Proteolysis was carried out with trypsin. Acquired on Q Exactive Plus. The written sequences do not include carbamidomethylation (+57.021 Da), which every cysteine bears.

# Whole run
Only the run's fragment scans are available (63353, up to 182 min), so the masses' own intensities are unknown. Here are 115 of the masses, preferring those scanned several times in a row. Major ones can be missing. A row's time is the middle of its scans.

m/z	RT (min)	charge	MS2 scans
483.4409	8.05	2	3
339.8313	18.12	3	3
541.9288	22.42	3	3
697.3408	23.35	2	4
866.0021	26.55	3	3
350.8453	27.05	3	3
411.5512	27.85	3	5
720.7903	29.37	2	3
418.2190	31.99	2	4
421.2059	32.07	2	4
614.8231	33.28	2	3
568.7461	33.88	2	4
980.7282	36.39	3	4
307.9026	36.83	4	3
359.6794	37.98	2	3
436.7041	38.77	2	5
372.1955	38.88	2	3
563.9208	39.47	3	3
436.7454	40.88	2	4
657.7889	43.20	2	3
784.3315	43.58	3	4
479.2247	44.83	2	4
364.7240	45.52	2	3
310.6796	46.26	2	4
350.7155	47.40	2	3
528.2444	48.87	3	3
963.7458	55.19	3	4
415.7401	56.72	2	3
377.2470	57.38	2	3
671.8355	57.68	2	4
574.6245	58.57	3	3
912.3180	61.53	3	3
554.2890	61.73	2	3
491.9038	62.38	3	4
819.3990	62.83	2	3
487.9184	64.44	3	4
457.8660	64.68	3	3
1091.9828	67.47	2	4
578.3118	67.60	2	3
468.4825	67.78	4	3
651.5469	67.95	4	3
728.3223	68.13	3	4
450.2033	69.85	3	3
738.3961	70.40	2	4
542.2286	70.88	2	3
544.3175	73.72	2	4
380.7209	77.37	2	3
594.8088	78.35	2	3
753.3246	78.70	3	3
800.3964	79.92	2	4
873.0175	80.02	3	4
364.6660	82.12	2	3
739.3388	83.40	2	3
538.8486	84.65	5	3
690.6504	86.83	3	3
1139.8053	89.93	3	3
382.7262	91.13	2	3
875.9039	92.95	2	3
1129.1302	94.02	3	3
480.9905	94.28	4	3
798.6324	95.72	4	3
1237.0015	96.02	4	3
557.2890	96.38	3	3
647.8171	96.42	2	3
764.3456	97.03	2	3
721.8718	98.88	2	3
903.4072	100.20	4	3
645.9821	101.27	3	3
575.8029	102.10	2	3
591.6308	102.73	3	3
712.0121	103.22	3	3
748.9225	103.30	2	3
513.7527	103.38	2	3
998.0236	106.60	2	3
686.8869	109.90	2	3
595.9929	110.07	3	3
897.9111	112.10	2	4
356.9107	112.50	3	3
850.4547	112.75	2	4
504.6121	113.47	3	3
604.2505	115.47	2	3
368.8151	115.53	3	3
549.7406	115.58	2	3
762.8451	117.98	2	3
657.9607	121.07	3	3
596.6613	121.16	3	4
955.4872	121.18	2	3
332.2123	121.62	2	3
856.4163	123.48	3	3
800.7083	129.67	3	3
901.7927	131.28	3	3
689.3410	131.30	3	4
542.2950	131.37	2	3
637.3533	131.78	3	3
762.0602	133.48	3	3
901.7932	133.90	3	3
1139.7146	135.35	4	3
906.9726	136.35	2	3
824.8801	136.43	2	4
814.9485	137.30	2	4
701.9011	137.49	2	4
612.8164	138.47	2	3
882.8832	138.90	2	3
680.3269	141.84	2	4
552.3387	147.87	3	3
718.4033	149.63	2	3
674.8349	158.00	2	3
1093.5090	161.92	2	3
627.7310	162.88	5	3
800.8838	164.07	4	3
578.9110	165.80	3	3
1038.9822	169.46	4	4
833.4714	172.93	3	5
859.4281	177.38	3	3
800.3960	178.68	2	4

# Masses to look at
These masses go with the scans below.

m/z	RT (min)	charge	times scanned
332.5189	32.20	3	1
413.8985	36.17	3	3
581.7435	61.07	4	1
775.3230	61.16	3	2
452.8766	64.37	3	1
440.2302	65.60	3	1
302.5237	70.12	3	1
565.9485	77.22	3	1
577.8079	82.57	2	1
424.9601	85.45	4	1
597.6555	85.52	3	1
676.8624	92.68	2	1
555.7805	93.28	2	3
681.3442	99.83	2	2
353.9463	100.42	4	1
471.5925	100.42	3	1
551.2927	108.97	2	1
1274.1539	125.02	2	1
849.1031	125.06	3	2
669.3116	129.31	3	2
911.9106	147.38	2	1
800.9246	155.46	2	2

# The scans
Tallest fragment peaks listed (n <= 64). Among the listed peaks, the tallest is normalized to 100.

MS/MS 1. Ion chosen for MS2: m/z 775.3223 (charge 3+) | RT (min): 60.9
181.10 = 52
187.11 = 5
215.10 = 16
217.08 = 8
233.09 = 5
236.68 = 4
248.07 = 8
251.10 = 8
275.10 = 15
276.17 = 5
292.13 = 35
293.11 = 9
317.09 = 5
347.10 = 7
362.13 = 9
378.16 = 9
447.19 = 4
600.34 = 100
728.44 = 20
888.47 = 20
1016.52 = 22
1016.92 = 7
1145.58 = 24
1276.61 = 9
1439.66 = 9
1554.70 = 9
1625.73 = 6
Proposed sequence: YQSCCADYMEQCKPQVTR
Confidence: almost certain, 99%
Explained peaks: 600.34 y5, 292.13 b2, 1145.58 y9, 1016.52 y8, 888.47 y7, 728.44 y6, 275.10 b2-NH3, 362.13 b3-NH3, 1276.61 y10, 1554.70 y12, 1439.66 y11, 248.07 int. SC, 347.10 int. CAD, 1016.92 y16²⁺, 1625.73 y13, 276.17 y2

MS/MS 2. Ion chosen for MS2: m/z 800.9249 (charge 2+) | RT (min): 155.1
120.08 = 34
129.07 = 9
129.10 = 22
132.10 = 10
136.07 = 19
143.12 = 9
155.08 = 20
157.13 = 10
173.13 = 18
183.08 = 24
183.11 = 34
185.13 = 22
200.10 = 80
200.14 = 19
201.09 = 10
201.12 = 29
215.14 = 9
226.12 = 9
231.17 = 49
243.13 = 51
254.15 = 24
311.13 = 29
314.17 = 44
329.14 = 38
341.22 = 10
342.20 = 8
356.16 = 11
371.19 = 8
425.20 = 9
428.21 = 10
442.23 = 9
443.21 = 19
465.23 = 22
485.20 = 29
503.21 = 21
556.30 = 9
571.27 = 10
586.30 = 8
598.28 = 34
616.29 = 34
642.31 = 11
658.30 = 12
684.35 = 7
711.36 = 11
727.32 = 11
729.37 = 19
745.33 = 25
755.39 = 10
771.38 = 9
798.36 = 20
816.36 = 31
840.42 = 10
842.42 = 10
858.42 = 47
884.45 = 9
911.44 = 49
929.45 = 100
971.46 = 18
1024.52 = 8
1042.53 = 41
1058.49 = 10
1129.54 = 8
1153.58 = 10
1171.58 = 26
Proposed sequence: ISASGAELEALEAQVL
Confidence: almost certain, 99%
Explained peaks: 929.45 b10, 200.10 int. AQ, 243.13 int. EL, 231.17 y2, 911.44 b10-H2O, 858.42 b9, 314.17 int. AEL, 1042.53 b11, 329.14 int. EAQ, 616.29 b7, 598.28 b7-H2O, 183.11 b2-H2O, 201.12 b2, 311.13 int. EAQ-H2O, 1171.58 b12, 254.15 b3-H2O, 183.08 int. AE-H2O, 185.13 int. AL, 443.21 int. AELE, 729.37 b8, 173.13 a2, 711.36 b8-H2O, 132.10 y1, 1153.58 b12-H2O, 201.09 int. AE, 157.13 int. AL-CO, 341.22 y3-H2O, 428.21 int. EAQV, 442.23 int. LEAQ, 215.14 int. EL-CO, 129.07 int. GA, 371.19 int. GAEL, 1024.52 b11-H2O, 342.20 y3-NH3

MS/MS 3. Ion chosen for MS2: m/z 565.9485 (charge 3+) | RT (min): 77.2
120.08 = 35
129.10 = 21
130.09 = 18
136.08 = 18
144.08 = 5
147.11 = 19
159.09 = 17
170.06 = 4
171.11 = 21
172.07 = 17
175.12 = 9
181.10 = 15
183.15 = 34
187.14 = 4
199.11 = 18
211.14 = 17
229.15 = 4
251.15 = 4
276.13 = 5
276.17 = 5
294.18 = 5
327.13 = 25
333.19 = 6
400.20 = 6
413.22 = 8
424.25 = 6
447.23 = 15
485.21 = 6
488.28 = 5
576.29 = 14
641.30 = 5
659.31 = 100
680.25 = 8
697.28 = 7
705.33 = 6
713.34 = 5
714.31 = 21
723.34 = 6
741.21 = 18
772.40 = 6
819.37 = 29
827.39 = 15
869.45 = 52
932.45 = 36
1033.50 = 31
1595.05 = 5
Proposed sequence: NGGPNHHLPLPDNWK
Confidence: almost certain, 99%
Explained peaks: 659.31 y5, 869.45 y7, 183.15 int. LP-CO, 327.13 int. PDN, 714.31 b7, 129.10 y1-H2O, 147.11 y1, 130.09 y1-NH3, 211.14 int. LP, 172.07 b2, 159.09 immonium W, 447.23 y3, 827.39 b8, 697.28 b7-NH3, 772.40 y6, 333.19 y2, 641.30 y5-H2O, 144.08 a2, 251.15 int. HL

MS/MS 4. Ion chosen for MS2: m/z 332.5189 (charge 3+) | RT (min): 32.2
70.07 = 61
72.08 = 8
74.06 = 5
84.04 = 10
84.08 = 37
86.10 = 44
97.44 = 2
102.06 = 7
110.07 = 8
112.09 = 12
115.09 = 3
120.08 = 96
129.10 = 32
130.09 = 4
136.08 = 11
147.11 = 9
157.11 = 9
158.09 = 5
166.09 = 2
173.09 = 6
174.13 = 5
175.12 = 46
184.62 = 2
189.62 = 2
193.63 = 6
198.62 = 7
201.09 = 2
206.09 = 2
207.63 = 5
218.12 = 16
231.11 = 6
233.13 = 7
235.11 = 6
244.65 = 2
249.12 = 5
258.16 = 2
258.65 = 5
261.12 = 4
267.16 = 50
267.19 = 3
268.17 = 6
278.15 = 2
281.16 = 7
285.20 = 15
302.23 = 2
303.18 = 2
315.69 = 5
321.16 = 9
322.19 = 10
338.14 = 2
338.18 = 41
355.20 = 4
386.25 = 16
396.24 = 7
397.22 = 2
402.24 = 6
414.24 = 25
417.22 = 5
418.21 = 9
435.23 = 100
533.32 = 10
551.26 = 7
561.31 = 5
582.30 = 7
Proposed sequence: RKEFPYR
Confidence: almost certain, 99%
Explained peaks: 435.23 y3, 120.08 immonium F, 70.07 immonium P, 175.12 y1, 338.18 y2, 84.08 immonium K-NH3, 414.24 b3, 386.25 a3, 218.12 y3²⁺, 285.20 b2, 112.09 immonium R-NH3, 136.08 immonium Y, 533.32 a4, 84.04 immonium E-H2O, 157.11 y1-H2O, 418.21 y3-NH3, 321.16 y2-NH3, 396.24 b3-H2O, 233.13 int. PY-CO, 281.16 b4²⁺, 102.06 immonium E, 582.30 y4, 198.62 b3-H2O²⁺, 268.17 b2-NH3, 561.31 b4, 207.63 b3²⁺, 158.09 y1-NH3, 417.22 y3-H2O, 261.12 int. PY, 267.19 b2-H2O

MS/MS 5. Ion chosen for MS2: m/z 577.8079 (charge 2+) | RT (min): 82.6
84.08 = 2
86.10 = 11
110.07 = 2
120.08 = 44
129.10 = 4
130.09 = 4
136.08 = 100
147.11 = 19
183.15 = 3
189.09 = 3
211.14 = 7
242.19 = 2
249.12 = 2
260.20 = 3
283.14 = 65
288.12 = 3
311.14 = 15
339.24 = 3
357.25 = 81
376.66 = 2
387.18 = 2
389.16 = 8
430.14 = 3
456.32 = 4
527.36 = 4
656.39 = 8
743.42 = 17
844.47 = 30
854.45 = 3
Proposed sequence: YFTSEAVPLK
Confidence: almost certain, 99%
Explained peaks: 136.08 immonium Y, 357.25 y3, 283.14 a2, 120.08 immonium F, 844.47 y8, 147.11 y1, 743.42 y7, 311.14 b2, 86.10 immonium L/I, 656.39 y6, 389.16 int. TSEA, 211.14 int. PL, 129.10 y1-H2O, 527.36 y5, 456.32 y4, 130.09 y1-NH3, 288.12 int. SEA, 183.15 int. PL-CO, 339.24 y3-H2O, 189.09 int. TS, 260.20 y2, 387.18 int. SEAV, 249.12 int. FT, 84.08 immonium K-NH3, 242.19 y2-H2O

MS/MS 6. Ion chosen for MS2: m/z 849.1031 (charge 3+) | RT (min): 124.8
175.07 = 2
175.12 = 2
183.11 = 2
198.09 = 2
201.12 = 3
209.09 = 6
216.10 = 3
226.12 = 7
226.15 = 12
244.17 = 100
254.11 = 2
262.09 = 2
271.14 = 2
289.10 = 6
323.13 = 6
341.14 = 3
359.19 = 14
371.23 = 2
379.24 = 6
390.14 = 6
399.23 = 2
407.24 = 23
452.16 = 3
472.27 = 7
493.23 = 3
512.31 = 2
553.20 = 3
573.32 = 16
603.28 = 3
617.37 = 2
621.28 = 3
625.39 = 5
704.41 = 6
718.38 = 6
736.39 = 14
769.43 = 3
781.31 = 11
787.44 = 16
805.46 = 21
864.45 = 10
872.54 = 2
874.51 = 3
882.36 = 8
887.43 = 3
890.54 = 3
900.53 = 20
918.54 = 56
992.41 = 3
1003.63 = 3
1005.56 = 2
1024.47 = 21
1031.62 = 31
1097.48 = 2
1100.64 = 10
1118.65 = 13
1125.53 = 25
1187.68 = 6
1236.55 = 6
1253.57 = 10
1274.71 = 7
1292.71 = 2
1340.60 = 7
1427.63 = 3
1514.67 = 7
Proposed sequence: GLVHPLSTLISSSQTCQYTLDPK
Confidence: almost certain, 99%
Explained peaks: 244.17 y2, 918.54 b9, 1031.62 b10, 1125.53 y9, 407.24 b4, 805.46 b8, 1024.47 y8, 900.53 b9-H2O, 787.44 b8-H2O, 573.32 y5, 736.39 y6, 359.19 y3, 1118.65 b11, 226.15 y2-H2O, 864.45 y7, 1253.57 y10, 1100.64 b11-H2O, 472.27 y4, 1340.60 y11, 1274.71 b13-H2O, 1514.67 y13, 390.14 int. QTC, 289.10 int. CQ, 718.38 y6-H2O, 379.24 a4, 1187.68 b12-H2O, 704.41 b7, 1236.55 y10-NH3, 625.39 int. PLSTLI, 1003.63 a10, 201.12 int. LS, 452.16 int. CQY, 216.10 int. SQ, 553.20 int. TCQY, 1427.63 y12, 493.23 int. YTLD, 175.07 int. SS, 617.37 b6, 1292.71 b13, 262.09 int. TC, 512.31 int. PLSTL, 399.23 int. PLST, 198.09 int. SQ-H2O, 183.11 int. LS-H2O

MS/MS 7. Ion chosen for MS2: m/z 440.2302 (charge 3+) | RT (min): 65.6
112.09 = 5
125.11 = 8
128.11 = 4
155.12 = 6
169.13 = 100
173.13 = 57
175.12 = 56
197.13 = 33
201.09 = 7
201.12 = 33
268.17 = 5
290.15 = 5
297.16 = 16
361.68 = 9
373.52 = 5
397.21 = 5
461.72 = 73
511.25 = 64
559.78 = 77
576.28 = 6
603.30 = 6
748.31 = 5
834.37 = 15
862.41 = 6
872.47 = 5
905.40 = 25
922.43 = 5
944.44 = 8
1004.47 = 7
Proposed sequence: LSPVAEEFRDR
Confidence: almost certain, 99%
Explained peaks: 169.13 int. PV-CO, 559.78 y9²⁺, 461.72 y7²⁺, 511.25 y8²⁺, 173.13 a2, 175.12 y1, 197.13 int. PV, 201.12 b2, 905.40 y7-NH3, 297.16 y4²⁺, 834.37 y6-NH3, 361.68 y5²⁺, 1004.47 y8-NH3, 201.09 int. AE, 603.30 y10²⁺, 576.28 y4-NH3, 922.43 y7, 397.21 int. PVAE, 112.09 immonium R-NH3, 268.17 int. PVA, 373.52 y9³⁺, 290.15 y2

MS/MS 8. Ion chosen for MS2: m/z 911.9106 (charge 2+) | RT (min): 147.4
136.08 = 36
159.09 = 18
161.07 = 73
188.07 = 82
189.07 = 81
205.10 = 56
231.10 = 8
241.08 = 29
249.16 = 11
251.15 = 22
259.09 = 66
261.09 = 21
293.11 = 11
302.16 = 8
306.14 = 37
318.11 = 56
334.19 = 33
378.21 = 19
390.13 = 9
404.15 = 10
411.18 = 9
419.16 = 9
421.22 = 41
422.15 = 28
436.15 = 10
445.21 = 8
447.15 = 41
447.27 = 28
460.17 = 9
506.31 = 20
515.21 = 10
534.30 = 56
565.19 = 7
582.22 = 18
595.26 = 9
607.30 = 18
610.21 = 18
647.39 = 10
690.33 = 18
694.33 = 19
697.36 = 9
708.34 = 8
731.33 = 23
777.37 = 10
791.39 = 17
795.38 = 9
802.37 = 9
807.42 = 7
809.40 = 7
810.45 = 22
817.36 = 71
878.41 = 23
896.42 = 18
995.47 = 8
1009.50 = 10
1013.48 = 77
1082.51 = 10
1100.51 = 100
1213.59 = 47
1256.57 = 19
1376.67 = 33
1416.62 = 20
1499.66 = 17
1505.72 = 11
Proposed sequence: GMEEYLSPVHLCTTW
Confidence: almost certain, 99%
Explained peaks: 1100.51 y9, 189.07 b2, 1013.48 y8, 161.07 a2, 817.36 y6, 259.09 int. EE, 205.10 y1, 318.11 b3, 1213.59 y10, 421.22 int. SPVH, 447.15 b4, 306.14 y2, 136.08 immonium Y, 334.19 int. PVH, 1376.67 y11, 241.08 int. EE-H2O, 422.15 int. EEY, 447.27 int. PVHL, 251.15 int. HL, 261.09 int. ME, 1416.62 b12, 607.30 y10²⁺, 582.22 a5, 159.09 immonium W, 610.21 b5, 1499.66 b13-H2O, 293.11 int. EY, 1082.51 y9-H2O, 404.15 int. EEY-H2O, 390.13 int. MEE, 411.18 int. HLC, 419.16 a4, 708.34 int. PVHLCT, 231.10 int. EE-CO, 995.47 y8-H2O

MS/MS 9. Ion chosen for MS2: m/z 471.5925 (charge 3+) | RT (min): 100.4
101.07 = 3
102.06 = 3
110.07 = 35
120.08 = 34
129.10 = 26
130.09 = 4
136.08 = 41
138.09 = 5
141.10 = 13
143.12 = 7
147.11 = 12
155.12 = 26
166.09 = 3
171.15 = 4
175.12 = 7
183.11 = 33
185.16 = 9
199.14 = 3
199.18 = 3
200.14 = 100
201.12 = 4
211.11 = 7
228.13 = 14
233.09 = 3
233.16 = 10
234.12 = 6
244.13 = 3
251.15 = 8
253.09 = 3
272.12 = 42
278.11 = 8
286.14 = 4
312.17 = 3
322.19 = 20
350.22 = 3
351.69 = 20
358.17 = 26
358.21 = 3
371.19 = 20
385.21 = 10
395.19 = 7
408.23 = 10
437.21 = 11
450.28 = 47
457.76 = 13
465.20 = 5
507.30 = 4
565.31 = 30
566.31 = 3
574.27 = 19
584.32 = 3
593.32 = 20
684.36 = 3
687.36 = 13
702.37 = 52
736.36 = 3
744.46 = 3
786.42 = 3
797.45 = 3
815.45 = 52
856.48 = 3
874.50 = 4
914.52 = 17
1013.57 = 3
Proposed sequence: NLGDVVLHDFRK
Confidence: almost certain, 99%
Explained peaks: 200.14 a2, 702.37 y5, 815.45 y6, 450.28 y3, 272.12 int. GDV, 110.07 immonium H, 120.08 immonium F, 565.31 y4, 129.10 y1-H2O, 371.19 int. GDVV, 351.69 y5²⁺, 593.32 y10²⁺, 914.52 y7, 228.13 b2, 457.76 y7²⁺, 147.11 y1, 385.21 int. LGDV, 408.23 y6²⁺, 251.15 int. LH, 211.11 b2-NH3, 507.30 y8²⁺, 130.09 y1-NH3, 171.15 int. VV-CO, 286.14 int. LGD, 350.22 int. VLH, 253.09 int. HD, 199.14 int. VV, 684.36 y5-H2O, 584.32 y10-H2O²⁺

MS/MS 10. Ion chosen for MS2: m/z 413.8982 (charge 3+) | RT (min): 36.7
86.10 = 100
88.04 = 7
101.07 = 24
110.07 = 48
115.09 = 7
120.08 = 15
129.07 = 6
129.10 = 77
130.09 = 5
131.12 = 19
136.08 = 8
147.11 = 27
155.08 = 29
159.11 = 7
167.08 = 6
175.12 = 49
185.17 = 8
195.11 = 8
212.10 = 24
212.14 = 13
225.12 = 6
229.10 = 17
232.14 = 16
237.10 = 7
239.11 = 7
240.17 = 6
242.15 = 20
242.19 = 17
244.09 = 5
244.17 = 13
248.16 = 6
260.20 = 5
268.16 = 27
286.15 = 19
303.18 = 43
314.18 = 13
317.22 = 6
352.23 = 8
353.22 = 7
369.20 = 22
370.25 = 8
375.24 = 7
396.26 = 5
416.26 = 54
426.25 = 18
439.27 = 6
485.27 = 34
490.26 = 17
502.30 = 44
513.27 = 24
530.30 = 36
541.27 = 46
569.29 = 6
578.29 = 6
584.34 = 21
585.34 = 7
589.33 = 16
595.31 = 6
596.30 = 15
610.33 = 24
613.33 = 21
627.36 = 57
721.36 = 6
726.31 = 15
Proposed sequence: KLQDQPNIQR
Confidence: almost certain, 99%
Explained peaks: 86.10 immonium L/I, 627.36 y5, 416.26 y3, 175.12 y1, 303.18 y2, 530.30 y4, 485.27 b4, 610.33 y5-NH3, 212.10 int. PN, 101.07 immonium Q, 513.27 y4-NH3, 613.33 b5, 242.15 int. LQ, 286.15 y2-NH3, 242.19 b2, 596.30 b5-NH3, 314.18 y5²⁺, 352.23 b3-H2O, 370.25 b3, 353.22 b3-NH3, 88.04 immonium D, 585.34 a5, 595.31 b5-H2O, 244.09 int. QD

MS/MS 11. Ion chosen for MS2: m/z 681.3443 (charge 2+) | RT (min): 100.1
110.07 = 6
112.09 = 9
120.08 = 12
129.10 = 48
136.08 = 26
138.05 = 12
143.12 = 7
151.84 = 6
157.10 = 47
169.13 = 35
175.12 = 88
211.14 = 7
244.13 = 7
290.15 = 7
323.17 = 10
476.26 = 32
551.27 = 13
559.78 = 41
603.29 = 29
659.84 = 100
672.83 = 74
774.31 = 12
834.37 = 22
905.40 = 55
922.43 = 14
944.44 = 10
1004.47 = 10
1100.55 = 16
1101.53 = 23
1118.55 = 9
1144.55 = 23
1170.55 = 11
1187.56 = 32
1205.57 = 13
Relative to scan 7, this peptide measures about 43.01 Da heavier. The peaks in common include that scan's y1, y2, y7, y9²⁺ and y10²⁺. Shifted by that mass: that scan's b2 to 244.13.
Proposed sequence: [+43.0058]-LSPVAEEFRDR
Confidence: highly likely, 90%
Explained peaks: 175.12 y1, 672.83 parent-NH3²⁺, 905.40 y7-NH3, 129.10 a1, 157.10 b1, 559.78 y9²⁺, 1187.56 b10, 603.29 y10²⁺, 1101.53 y9-NH3, 834.37 y6-NH3, 1100.55 y9-H2O, 922.43 y7, 1205.57 y10, 551.27 y9-NH3²⁺, 120.08 immonium F, 1170.55 b10-NH3, 323.17 b3-H2O, 1004.47 y8-NH3, 112.09 immonium R-NH3, 1118.55 y9, 290.15 y2, 244.13 b2

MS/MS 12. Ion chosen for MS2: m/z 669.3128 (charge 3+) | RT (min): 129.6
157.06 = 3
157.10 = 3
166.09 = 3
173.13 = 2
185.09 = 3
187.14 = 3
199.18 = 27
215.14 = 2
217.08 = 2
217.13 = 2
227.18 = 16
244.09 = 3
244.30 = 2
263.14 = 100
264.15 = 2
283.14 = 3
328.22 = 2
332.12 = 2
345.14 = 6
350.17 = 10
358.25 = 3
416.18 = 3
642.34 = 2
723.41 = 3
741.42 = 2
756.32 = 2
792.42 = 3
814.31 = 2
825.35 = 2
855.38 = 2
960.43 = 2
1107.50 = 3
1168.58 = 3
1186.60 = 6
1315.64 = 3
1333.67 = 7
Proposed sequence: LLTDQAVDKDSFYCSPF
Confidence: almost certain, 99%
Explained peaks: 263.14 y2, 199.18 a2, 227.18 b2, 350.17 y3, 1333.67 b12, 345.14 int. TDQ, 1186.60 b11, 185.09 int. SP, 157.10 int. SP-CO, 166.09 y1, 1315.64 b12-H2O, 187.14 int. LT-CO, 1168.58 b11-H2O, 416.18 int. TDQA, 244.09 int. DQ, 723.41 b7-H2O, 642.34 b6, 217.08 int. TD, 215.14 int. LT, 328.22 b3, 741.42 b7

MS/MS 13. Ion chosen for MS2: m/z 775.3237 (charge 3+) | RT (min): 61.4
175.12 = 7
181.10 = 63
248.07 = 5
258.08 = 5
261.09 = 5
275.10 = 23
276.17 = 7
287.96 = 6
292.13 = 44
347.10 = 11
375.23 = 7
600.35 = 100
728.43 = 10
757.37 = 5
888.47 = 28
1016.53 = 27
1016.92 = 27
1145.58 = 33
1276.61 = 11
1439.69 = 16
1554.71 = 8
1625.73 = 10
The same precursor as scan 1. The peaks in common include that scan's y7, y8, y9, y10, y11, y12, y13 and y16²⁺.
Proposed sequence: YQSCCADYMEQCKPQVTR
Confidence: almost certain, 99%
Explained peaks: 600.35 y5, 292.13 b2, 1145.58 y9, 888.47 y7, 1016.92 y16²⁺, 1016.53 y8, 275.10 b2-NH3, 1439.69 y11, 347.10 int. CAD, 1276.61 y10, 728.43 y6, 1625.73 y13, 1554.71 y12, 276.17 y2, 175.12 y1, 375.23 y3, 248.07 int. SC, 261.09 int. ME

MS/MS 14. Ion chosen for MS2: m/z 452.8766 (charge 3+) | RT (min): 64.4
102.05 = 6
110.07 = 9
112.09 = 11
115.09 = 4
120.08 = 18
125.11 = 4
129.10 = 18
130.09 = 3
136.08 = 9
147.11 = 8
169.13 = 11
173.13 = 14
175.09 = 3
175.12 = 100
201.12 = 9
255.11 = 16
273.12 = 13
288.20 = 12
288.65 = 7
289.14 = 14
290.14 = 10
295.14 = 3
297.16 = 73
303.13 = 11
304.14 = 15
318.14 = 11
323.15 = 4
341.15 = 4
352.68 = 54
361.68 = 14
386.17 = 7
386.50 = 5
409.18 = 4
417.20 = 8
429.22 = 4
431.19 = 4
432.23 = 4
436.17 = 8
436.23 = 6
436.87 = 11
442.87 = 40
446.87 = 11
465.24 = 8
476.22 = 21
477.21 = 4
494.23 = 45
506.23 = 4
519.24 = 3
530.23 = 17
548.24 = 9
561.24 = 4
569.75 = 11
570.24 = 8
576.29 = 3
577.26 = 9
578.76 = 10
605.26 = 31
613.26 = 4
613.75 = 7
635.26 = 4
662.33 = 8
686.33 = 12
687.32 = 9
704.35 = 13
Relative to scan 7, this peptide measures about 37.94 Da heavier. Recurring here: that scan's b2, y1, y2, y4²⁺ and y5²⁺. Shifted by that mass, divided by the ion's charge: that scan's y9²⁺ to 578.76, y9³⁺ to 386.17.
Proposed sequence: LSPVAEEFRDR, carrying a calcium ion in place of two protons (+37.947 Da) at an undetermined site
Confidence: highly likely, 90%
Explained peaks: 175.12 y1, 297.16 y4²⁺, 352.68 y5-H2O²⁺, 120.08 immonium F, 173.13 a2, 361.68 y5²⁺, 704.35 y5-H2O, 273.12 y2-NH3, 569.75 y9-H2O²⁺, 446.87 parent-H2O³⁺, 112.09 immonium R-NH3, 290.14 y2, 578.76 y9²⁺, 548.24 int. EFRD, 201.12 b2, 436.17 y6-H2O²⁺, 570.24 y9-NH3²⁺, 386.17 y9³⁺, 288.65 y4-NH3²⁺, 613.75 y10-NH3²⁺, 102.05 immonium E, 429.22 y3-NH3, 635.26 b6, 613.26 y10-H2O²⁺

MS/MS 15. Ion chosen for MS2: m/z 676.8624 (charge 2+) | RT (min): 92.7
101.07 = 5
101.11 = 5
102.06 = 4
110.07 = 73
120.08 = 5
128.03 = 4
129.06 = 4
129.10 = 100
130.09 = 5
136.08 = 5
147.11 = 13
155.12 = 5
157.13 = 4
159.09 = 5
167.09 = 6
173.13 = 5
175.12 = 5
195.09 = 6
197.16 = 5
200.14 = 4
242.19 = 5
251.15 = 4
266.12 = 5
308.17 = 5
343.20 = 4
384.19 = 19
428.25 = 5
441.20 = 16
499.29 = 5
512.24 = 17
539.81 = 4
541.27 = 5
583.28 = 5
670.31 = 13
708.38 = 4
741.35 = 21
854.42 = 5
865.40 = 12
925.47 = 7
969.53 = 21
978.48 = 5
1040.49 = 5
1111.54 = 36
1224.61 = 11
Proposed sequence: KIADALASAAGHLD
Confidence: almost certain, 99%
Explained peaks: 110.07 immonium H, 1111.54 y12, 741.35 y8, 969.53 b11, 384.19 y3, 512.24 y5, 441.20 y4, 670.31 y7, 1224.61 y13, 925.47 y10, 167.09 int. GH-CO, 195.09 int. GH, 1040.49 y11, 428.25 b4, 583.28 y6, 266.12 int. AGH, 242.19 b2, 308.17 int. GHL, 101.07 int. AG-CO, 499.29 b5, 101.11 a1, 343.20 int. ALAS, 251.15 int. HL, 129.06 int. AG

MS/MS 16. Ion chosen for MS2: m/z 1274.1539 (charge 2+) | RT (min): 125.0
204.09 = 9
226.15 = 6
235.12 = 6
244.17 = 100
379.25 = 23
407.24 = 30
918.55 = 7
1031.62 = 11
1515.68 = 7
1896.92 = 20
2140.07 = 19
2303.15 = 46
Proposed sequence: GLVHPLSTLISSSQTCQYTLDPK with an M+2 precursor
Confidence: about even, 40%
Alternative assignments: GLVHPLSTLISSSQTCQ[+0.9840]YTLDPK with an M+1 precursor (less likely, 10%); GLVHPLSTLISSSQ[+0.9840]TCQYTLDPK with an M+1 precursor (less likely, 10%)
Explained peaks for the leading candidate: 244.17 y2, 407.24 b4, 379.25 a4, 1031.62 b10, 918.55 b9, 226.15 y2-H2O, 235.12 int. HP

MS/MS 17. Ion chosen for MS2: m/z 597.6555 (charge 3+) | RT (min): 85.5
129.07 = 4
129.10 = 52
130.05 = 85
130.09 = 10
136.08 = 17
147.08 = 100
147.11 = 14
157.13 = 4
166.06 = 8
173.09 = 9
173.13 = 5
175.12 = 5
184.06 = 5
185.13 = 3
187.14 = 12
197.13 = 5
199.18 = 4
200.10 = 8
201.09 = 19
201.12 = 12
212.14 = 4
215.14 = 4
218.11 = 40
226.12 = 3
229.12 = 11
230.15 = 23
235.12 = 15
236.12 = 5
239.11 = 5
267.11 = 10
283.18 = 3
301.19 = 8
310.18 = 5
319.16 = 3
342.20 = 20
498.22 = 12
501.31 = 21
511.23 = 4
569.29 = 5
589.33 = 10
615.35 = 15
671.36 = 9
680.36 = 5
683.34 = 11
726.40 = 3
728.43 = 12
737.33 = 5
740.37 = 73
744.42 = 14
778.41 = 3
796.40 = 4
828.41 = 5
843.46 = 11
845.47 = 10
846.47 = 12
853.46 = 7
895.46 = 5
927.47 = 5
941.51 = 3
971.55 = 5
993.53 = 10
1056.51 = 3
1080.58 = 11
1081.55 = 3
Proposed sequence: TKAQSVIDKASETLTAQ
Confidence: almost certain, 99%
Explained peaks: 147.08 y1, 130.05 y1-NH3, 218.11 y2, 230.15 b2, 201.09 y2-NH3, 615.35 b6, 728.43 b7, 201.12 int. ID-CO, 187.14 int. TL-CO, 229.12 int. ID, 843.46 b8, 173.09 int. TA, 671.36 b13-H2O²⁺, 200.10 y2-H2O, 301.19 b3, 680.36 b13²⁺, 971.55 b9, 197.13 int. TL-H2O, 212.14 b2-H2O, 215.14 int. TL, 129.07 y1-H2O, 283.18 b3-H2O, 319.16 y3

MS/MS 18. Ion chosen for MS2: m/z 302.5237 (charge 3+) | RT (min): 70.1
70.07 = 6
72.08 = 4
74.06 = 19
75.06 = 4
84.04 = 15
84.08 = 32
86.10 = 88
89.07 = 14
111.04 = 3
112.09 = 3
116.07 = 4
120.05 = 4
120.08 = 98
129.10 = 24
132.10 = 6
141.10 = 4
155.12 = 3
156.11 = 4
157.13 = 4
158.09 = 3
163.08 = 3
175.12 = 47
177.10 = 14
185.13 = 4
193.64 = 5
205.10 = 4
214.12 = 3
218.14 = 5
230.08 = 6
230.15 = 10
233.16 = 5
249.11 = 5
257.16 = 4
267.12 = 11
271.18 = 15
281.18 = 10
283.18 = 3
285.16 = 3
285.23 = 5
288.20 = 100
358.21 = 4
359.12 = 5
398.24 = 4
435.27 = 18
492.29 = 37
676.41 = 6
Proposed sequence: TKALGFLR
Confidence: almost certain, 98%
Explained peaks: 288.20 y2, 120.08 immonium F, 86.10 immonium L/I, 175.12 y1, 492.29 y4, 84.08 immonium K-NH3, 74.06 a1, 435.27 y3, 271.18 y2-NH3, 177.10 int. GF-CO, 230.15 b2, 676.41 y6, 218.14 y3²⁺, 157.13 int. AL-CO, 185.13 int. AL, 205.10 int. GF, 158.09 y1-NH3, 283.18 b3-H2O, 112.09 immonium R-NH3

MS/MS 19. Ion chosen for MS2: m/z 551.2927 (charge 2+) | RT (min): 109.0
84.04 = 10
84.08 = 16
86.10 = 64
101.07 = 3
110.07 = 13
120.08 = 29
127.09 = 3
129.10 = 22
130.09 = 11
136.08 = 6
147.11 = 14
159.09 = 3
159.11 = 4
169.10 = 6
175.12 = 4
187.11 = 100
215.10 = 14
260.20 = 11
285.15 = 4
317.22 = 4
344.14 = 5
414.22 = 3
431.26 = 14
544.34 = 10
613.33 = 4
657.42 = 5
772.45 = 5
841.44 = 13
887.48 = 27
Proposed sequence: DVDDLINGIK
Confidence: almost certain, 99%
Explained peaks: 187.11 a2, 86.10 immonium L/I, 887.48 y8, 129.10 y1-H2O, 84.08 immonium K-NH3, 147.11 y1, 215.10 b2, 431.26 y4, 130.09 y1-NH3, 260.20 y2, 544.34 y5, 772.45 y7, 344.14 int. DDL, 657.42 y6, 285.15 int. ING, 317.22 y3

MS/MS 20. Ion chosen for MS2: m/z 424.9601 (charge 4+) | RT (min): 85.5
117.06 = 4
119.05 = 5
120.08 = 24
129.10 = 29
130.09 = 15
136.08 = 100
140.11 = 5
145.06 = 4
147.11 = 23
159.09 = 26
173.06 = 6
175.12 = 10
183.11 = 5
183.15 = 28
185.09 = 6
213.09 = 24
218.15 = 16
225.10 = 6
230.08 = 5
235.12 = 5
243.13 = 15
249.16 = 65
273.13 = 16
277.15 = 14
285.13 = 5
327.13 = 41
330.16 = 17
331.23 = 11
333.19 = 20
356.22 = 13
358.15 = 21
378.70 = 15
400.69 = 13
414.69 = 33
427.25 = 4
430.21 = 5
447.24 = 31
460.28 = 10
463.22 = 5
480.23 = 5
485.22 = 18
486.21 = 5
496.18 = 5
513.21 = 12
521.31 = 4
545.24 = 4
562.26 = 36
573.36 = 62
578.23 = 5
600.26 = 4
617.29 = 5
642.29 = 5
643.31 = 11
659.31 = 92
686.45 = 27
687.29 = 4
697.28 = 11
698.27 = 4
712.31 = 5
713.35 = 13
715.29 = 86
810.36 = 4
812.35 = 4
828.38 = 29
Against scan 3, the neutral mass is about 0.99 Da heavier. Shared peaks include scan 3's y1, y2, y3 and y5. Moved by the same mass: that scan's b2 to 173.06, b7 to 715.29, b8 to 828.38.
Proposed sequence: N[+0.9840]GGPNHHLPLPDNWK
Confidence: almost certain, 98%
Explained peaks: 659.31 y5, 715.29 b7, 327.13 b4, 562.26 y4, 414.69 b8²⁺, 447.24 y3, 129.10 y1-H2O, 828.38 b8, 159.09 immonium W, 213.09 int. PD, 147.11 y1, 358.15 b7²⁺, 333.19 y2, 330.16 y5²⁺, 130.09 y1-NH3, 513.21 int. PDNW, 697.28 b7-H2O, 173.06 b2, 185.09 int. PD-CO, 578.23 b6, 230.08 b3, 430.21 y3-NH3, 463.22 b9²⁺, 642.29 y5-NH3, 617.29 b12-NH3²⁺, 545.24 y4-NH3, 698.27 b7-NH3, 810.36 b8-H2O, 145.06 a2, 687.29 a7

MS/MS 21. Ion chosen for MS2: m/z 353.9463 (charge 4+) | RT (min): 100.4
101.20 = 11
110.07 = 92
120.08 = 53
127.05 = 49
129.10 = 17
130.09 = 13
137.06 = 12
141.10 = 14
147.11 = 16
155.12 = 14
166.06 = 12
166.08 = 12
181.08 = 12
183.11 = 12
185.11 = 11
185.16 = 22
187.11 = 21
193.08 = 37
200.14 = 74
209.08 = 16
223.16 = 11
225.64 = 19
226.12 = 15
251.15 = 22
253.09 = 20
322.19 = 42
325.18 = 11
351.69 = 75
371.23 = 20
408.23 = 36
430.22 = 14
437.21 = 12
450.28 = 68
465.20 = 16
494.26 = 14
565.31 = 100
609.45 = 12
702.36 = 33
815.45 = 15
Same neutral mass as scan 9, in a different charge state and at about the same time. Recurring here: scan 9's y1, y3, y4, y5, y5²⁺, y6 and y6²⁺.
Proposed sequence: NLGDVVLHDFRK
Confidence: highly likely, 90%
Explained peaks: 565.31 y4, 110.07 immonium H, 351.69 y5²⁺, 200.14 a2, 450.28 y3, 120.08 immonium F, 408.23 y6²⁺, 702.36 y5, 251.15 int. LH, 253.09 int. HD, 225.64 y3²⁺, 129.10 y1-H2O, 147.11 y1, 815.45 y6, 130.09 y1-NH3, 223.16 int. LH-CO

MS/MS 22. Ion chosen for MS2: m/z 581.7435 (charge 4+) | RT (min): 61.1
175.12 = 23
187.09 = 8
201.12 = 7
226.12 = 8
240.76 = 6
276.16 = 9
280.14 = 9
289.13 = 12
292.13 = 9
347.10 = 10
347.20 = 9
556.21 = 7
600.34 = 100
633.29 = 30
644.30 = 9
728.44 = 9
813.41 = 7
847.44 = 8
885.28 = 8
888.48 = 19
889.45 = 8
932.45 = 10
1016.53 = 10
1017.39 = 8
Same neutral mass as scan 1, in a different charge state and at about the same time. Recurring here: that scan's b2, y2, y5, y6 and y8.
Proposed sequence: YQSCCADYMEQCKPQVTR
Confidence: highly likely, 90%
Explained peaks: 600.34 y5, 175.12 y1, 289.13 int. CK, 1016.53 y8, 347.10 int. CAD, 728.44 y6, 276.16 y2, 292.13 b2, 885.28 b7, 226.12 int. PQ, 201.12 int. VT

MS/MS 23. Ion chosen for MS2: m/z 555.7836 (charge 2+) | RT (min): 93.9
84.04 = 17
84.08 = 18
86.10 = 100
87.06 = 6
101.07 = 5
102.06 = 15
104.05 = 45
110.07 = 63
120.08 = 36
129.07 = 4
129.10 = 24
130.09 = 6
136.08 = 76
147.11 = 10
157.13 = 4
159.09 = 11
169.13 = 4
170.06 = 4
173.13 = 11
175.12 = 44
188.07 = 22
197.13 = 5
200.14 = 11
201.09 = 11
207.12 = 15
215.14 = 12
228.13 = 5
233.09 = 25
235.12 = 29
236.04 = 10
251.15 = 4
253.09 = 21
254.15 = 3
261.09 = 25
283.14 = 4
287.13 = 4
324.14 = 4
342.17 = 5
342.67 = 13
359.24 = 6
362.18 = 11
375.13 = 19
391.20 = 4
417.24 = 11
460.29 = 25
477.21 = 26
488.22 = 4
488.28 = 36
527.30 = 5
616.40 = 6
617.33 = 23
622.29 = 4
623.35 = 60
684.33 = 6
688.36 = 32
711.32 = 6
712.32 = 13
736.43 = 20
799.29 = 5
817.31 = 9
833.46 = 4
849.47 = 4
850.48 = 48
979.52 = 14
Proposed sequence: MENLYTALR
Confidence: almost certain, 99%
Explained peaks: 86.10 immonium L/I, 136.08 immonium Y, 623.35 y5, 850.48 y7, 104.05 immonium M, 175.12 y1, 460.29 y4, 233.09 a2, 261.09 b2, 736.43 y6, 375.13 b3, 84.04 immonium E-H2O, 102.06 immonium E, 979.52 y8, 200.14 int. NL-CO, 359.24 y3, 87.06 immonium N, 228.13 int. NL, 488.22 b4, 391.20 int. NLY, 833.46 y7-NH3

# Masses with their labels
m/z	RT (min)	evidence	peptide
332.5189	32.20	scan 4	RKEFPYR
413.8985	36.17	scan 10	KLQDQPNIQR
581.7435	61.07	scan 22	YQSCCADYMEQCKPQVTR
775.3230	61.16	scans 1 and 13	YQSCCADYMEQCKPQVTR
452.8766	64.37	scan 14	LSPVAEEFRDR plus a calcium ion in place of two protons (+37.947 Da), site not determined
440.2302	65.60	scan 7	LSPVAEEFRDR
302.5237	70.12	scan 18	TKALGFLR
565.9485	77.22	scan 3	NGGPNHHLPLPDNWK
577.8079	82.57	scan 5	YFTSEAVPLK
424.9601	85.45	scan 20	N[+0.9840]GGPNHHLPLPDNWK
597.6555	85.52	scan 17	TKAQSVIDKASETLTAQ
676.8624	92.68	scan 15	KIADALASAAGHLD
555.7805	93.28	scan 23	MENLYTALR
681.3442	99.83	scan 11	[+43.0058]-LSPVAEEFRDR
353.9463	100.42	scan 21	NLGDVVLHDFRK
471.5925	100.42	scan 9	NLGDVVLHDFRK
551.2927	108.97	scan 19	DVDDLINGIK
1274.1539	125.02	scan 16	GLVHPLSTLISSSQTCQYTLDPK with an M+2 precursor (only a guess)
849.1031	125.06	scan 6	GLVHPLSTLISSSQTCQYTLDPK
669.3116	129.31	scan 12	LLTDQAVDKDSFYCSPF
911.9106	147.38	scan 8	GMEEYLSPVHLCTTW
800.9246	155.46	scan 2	ISASGAELEALEAQVL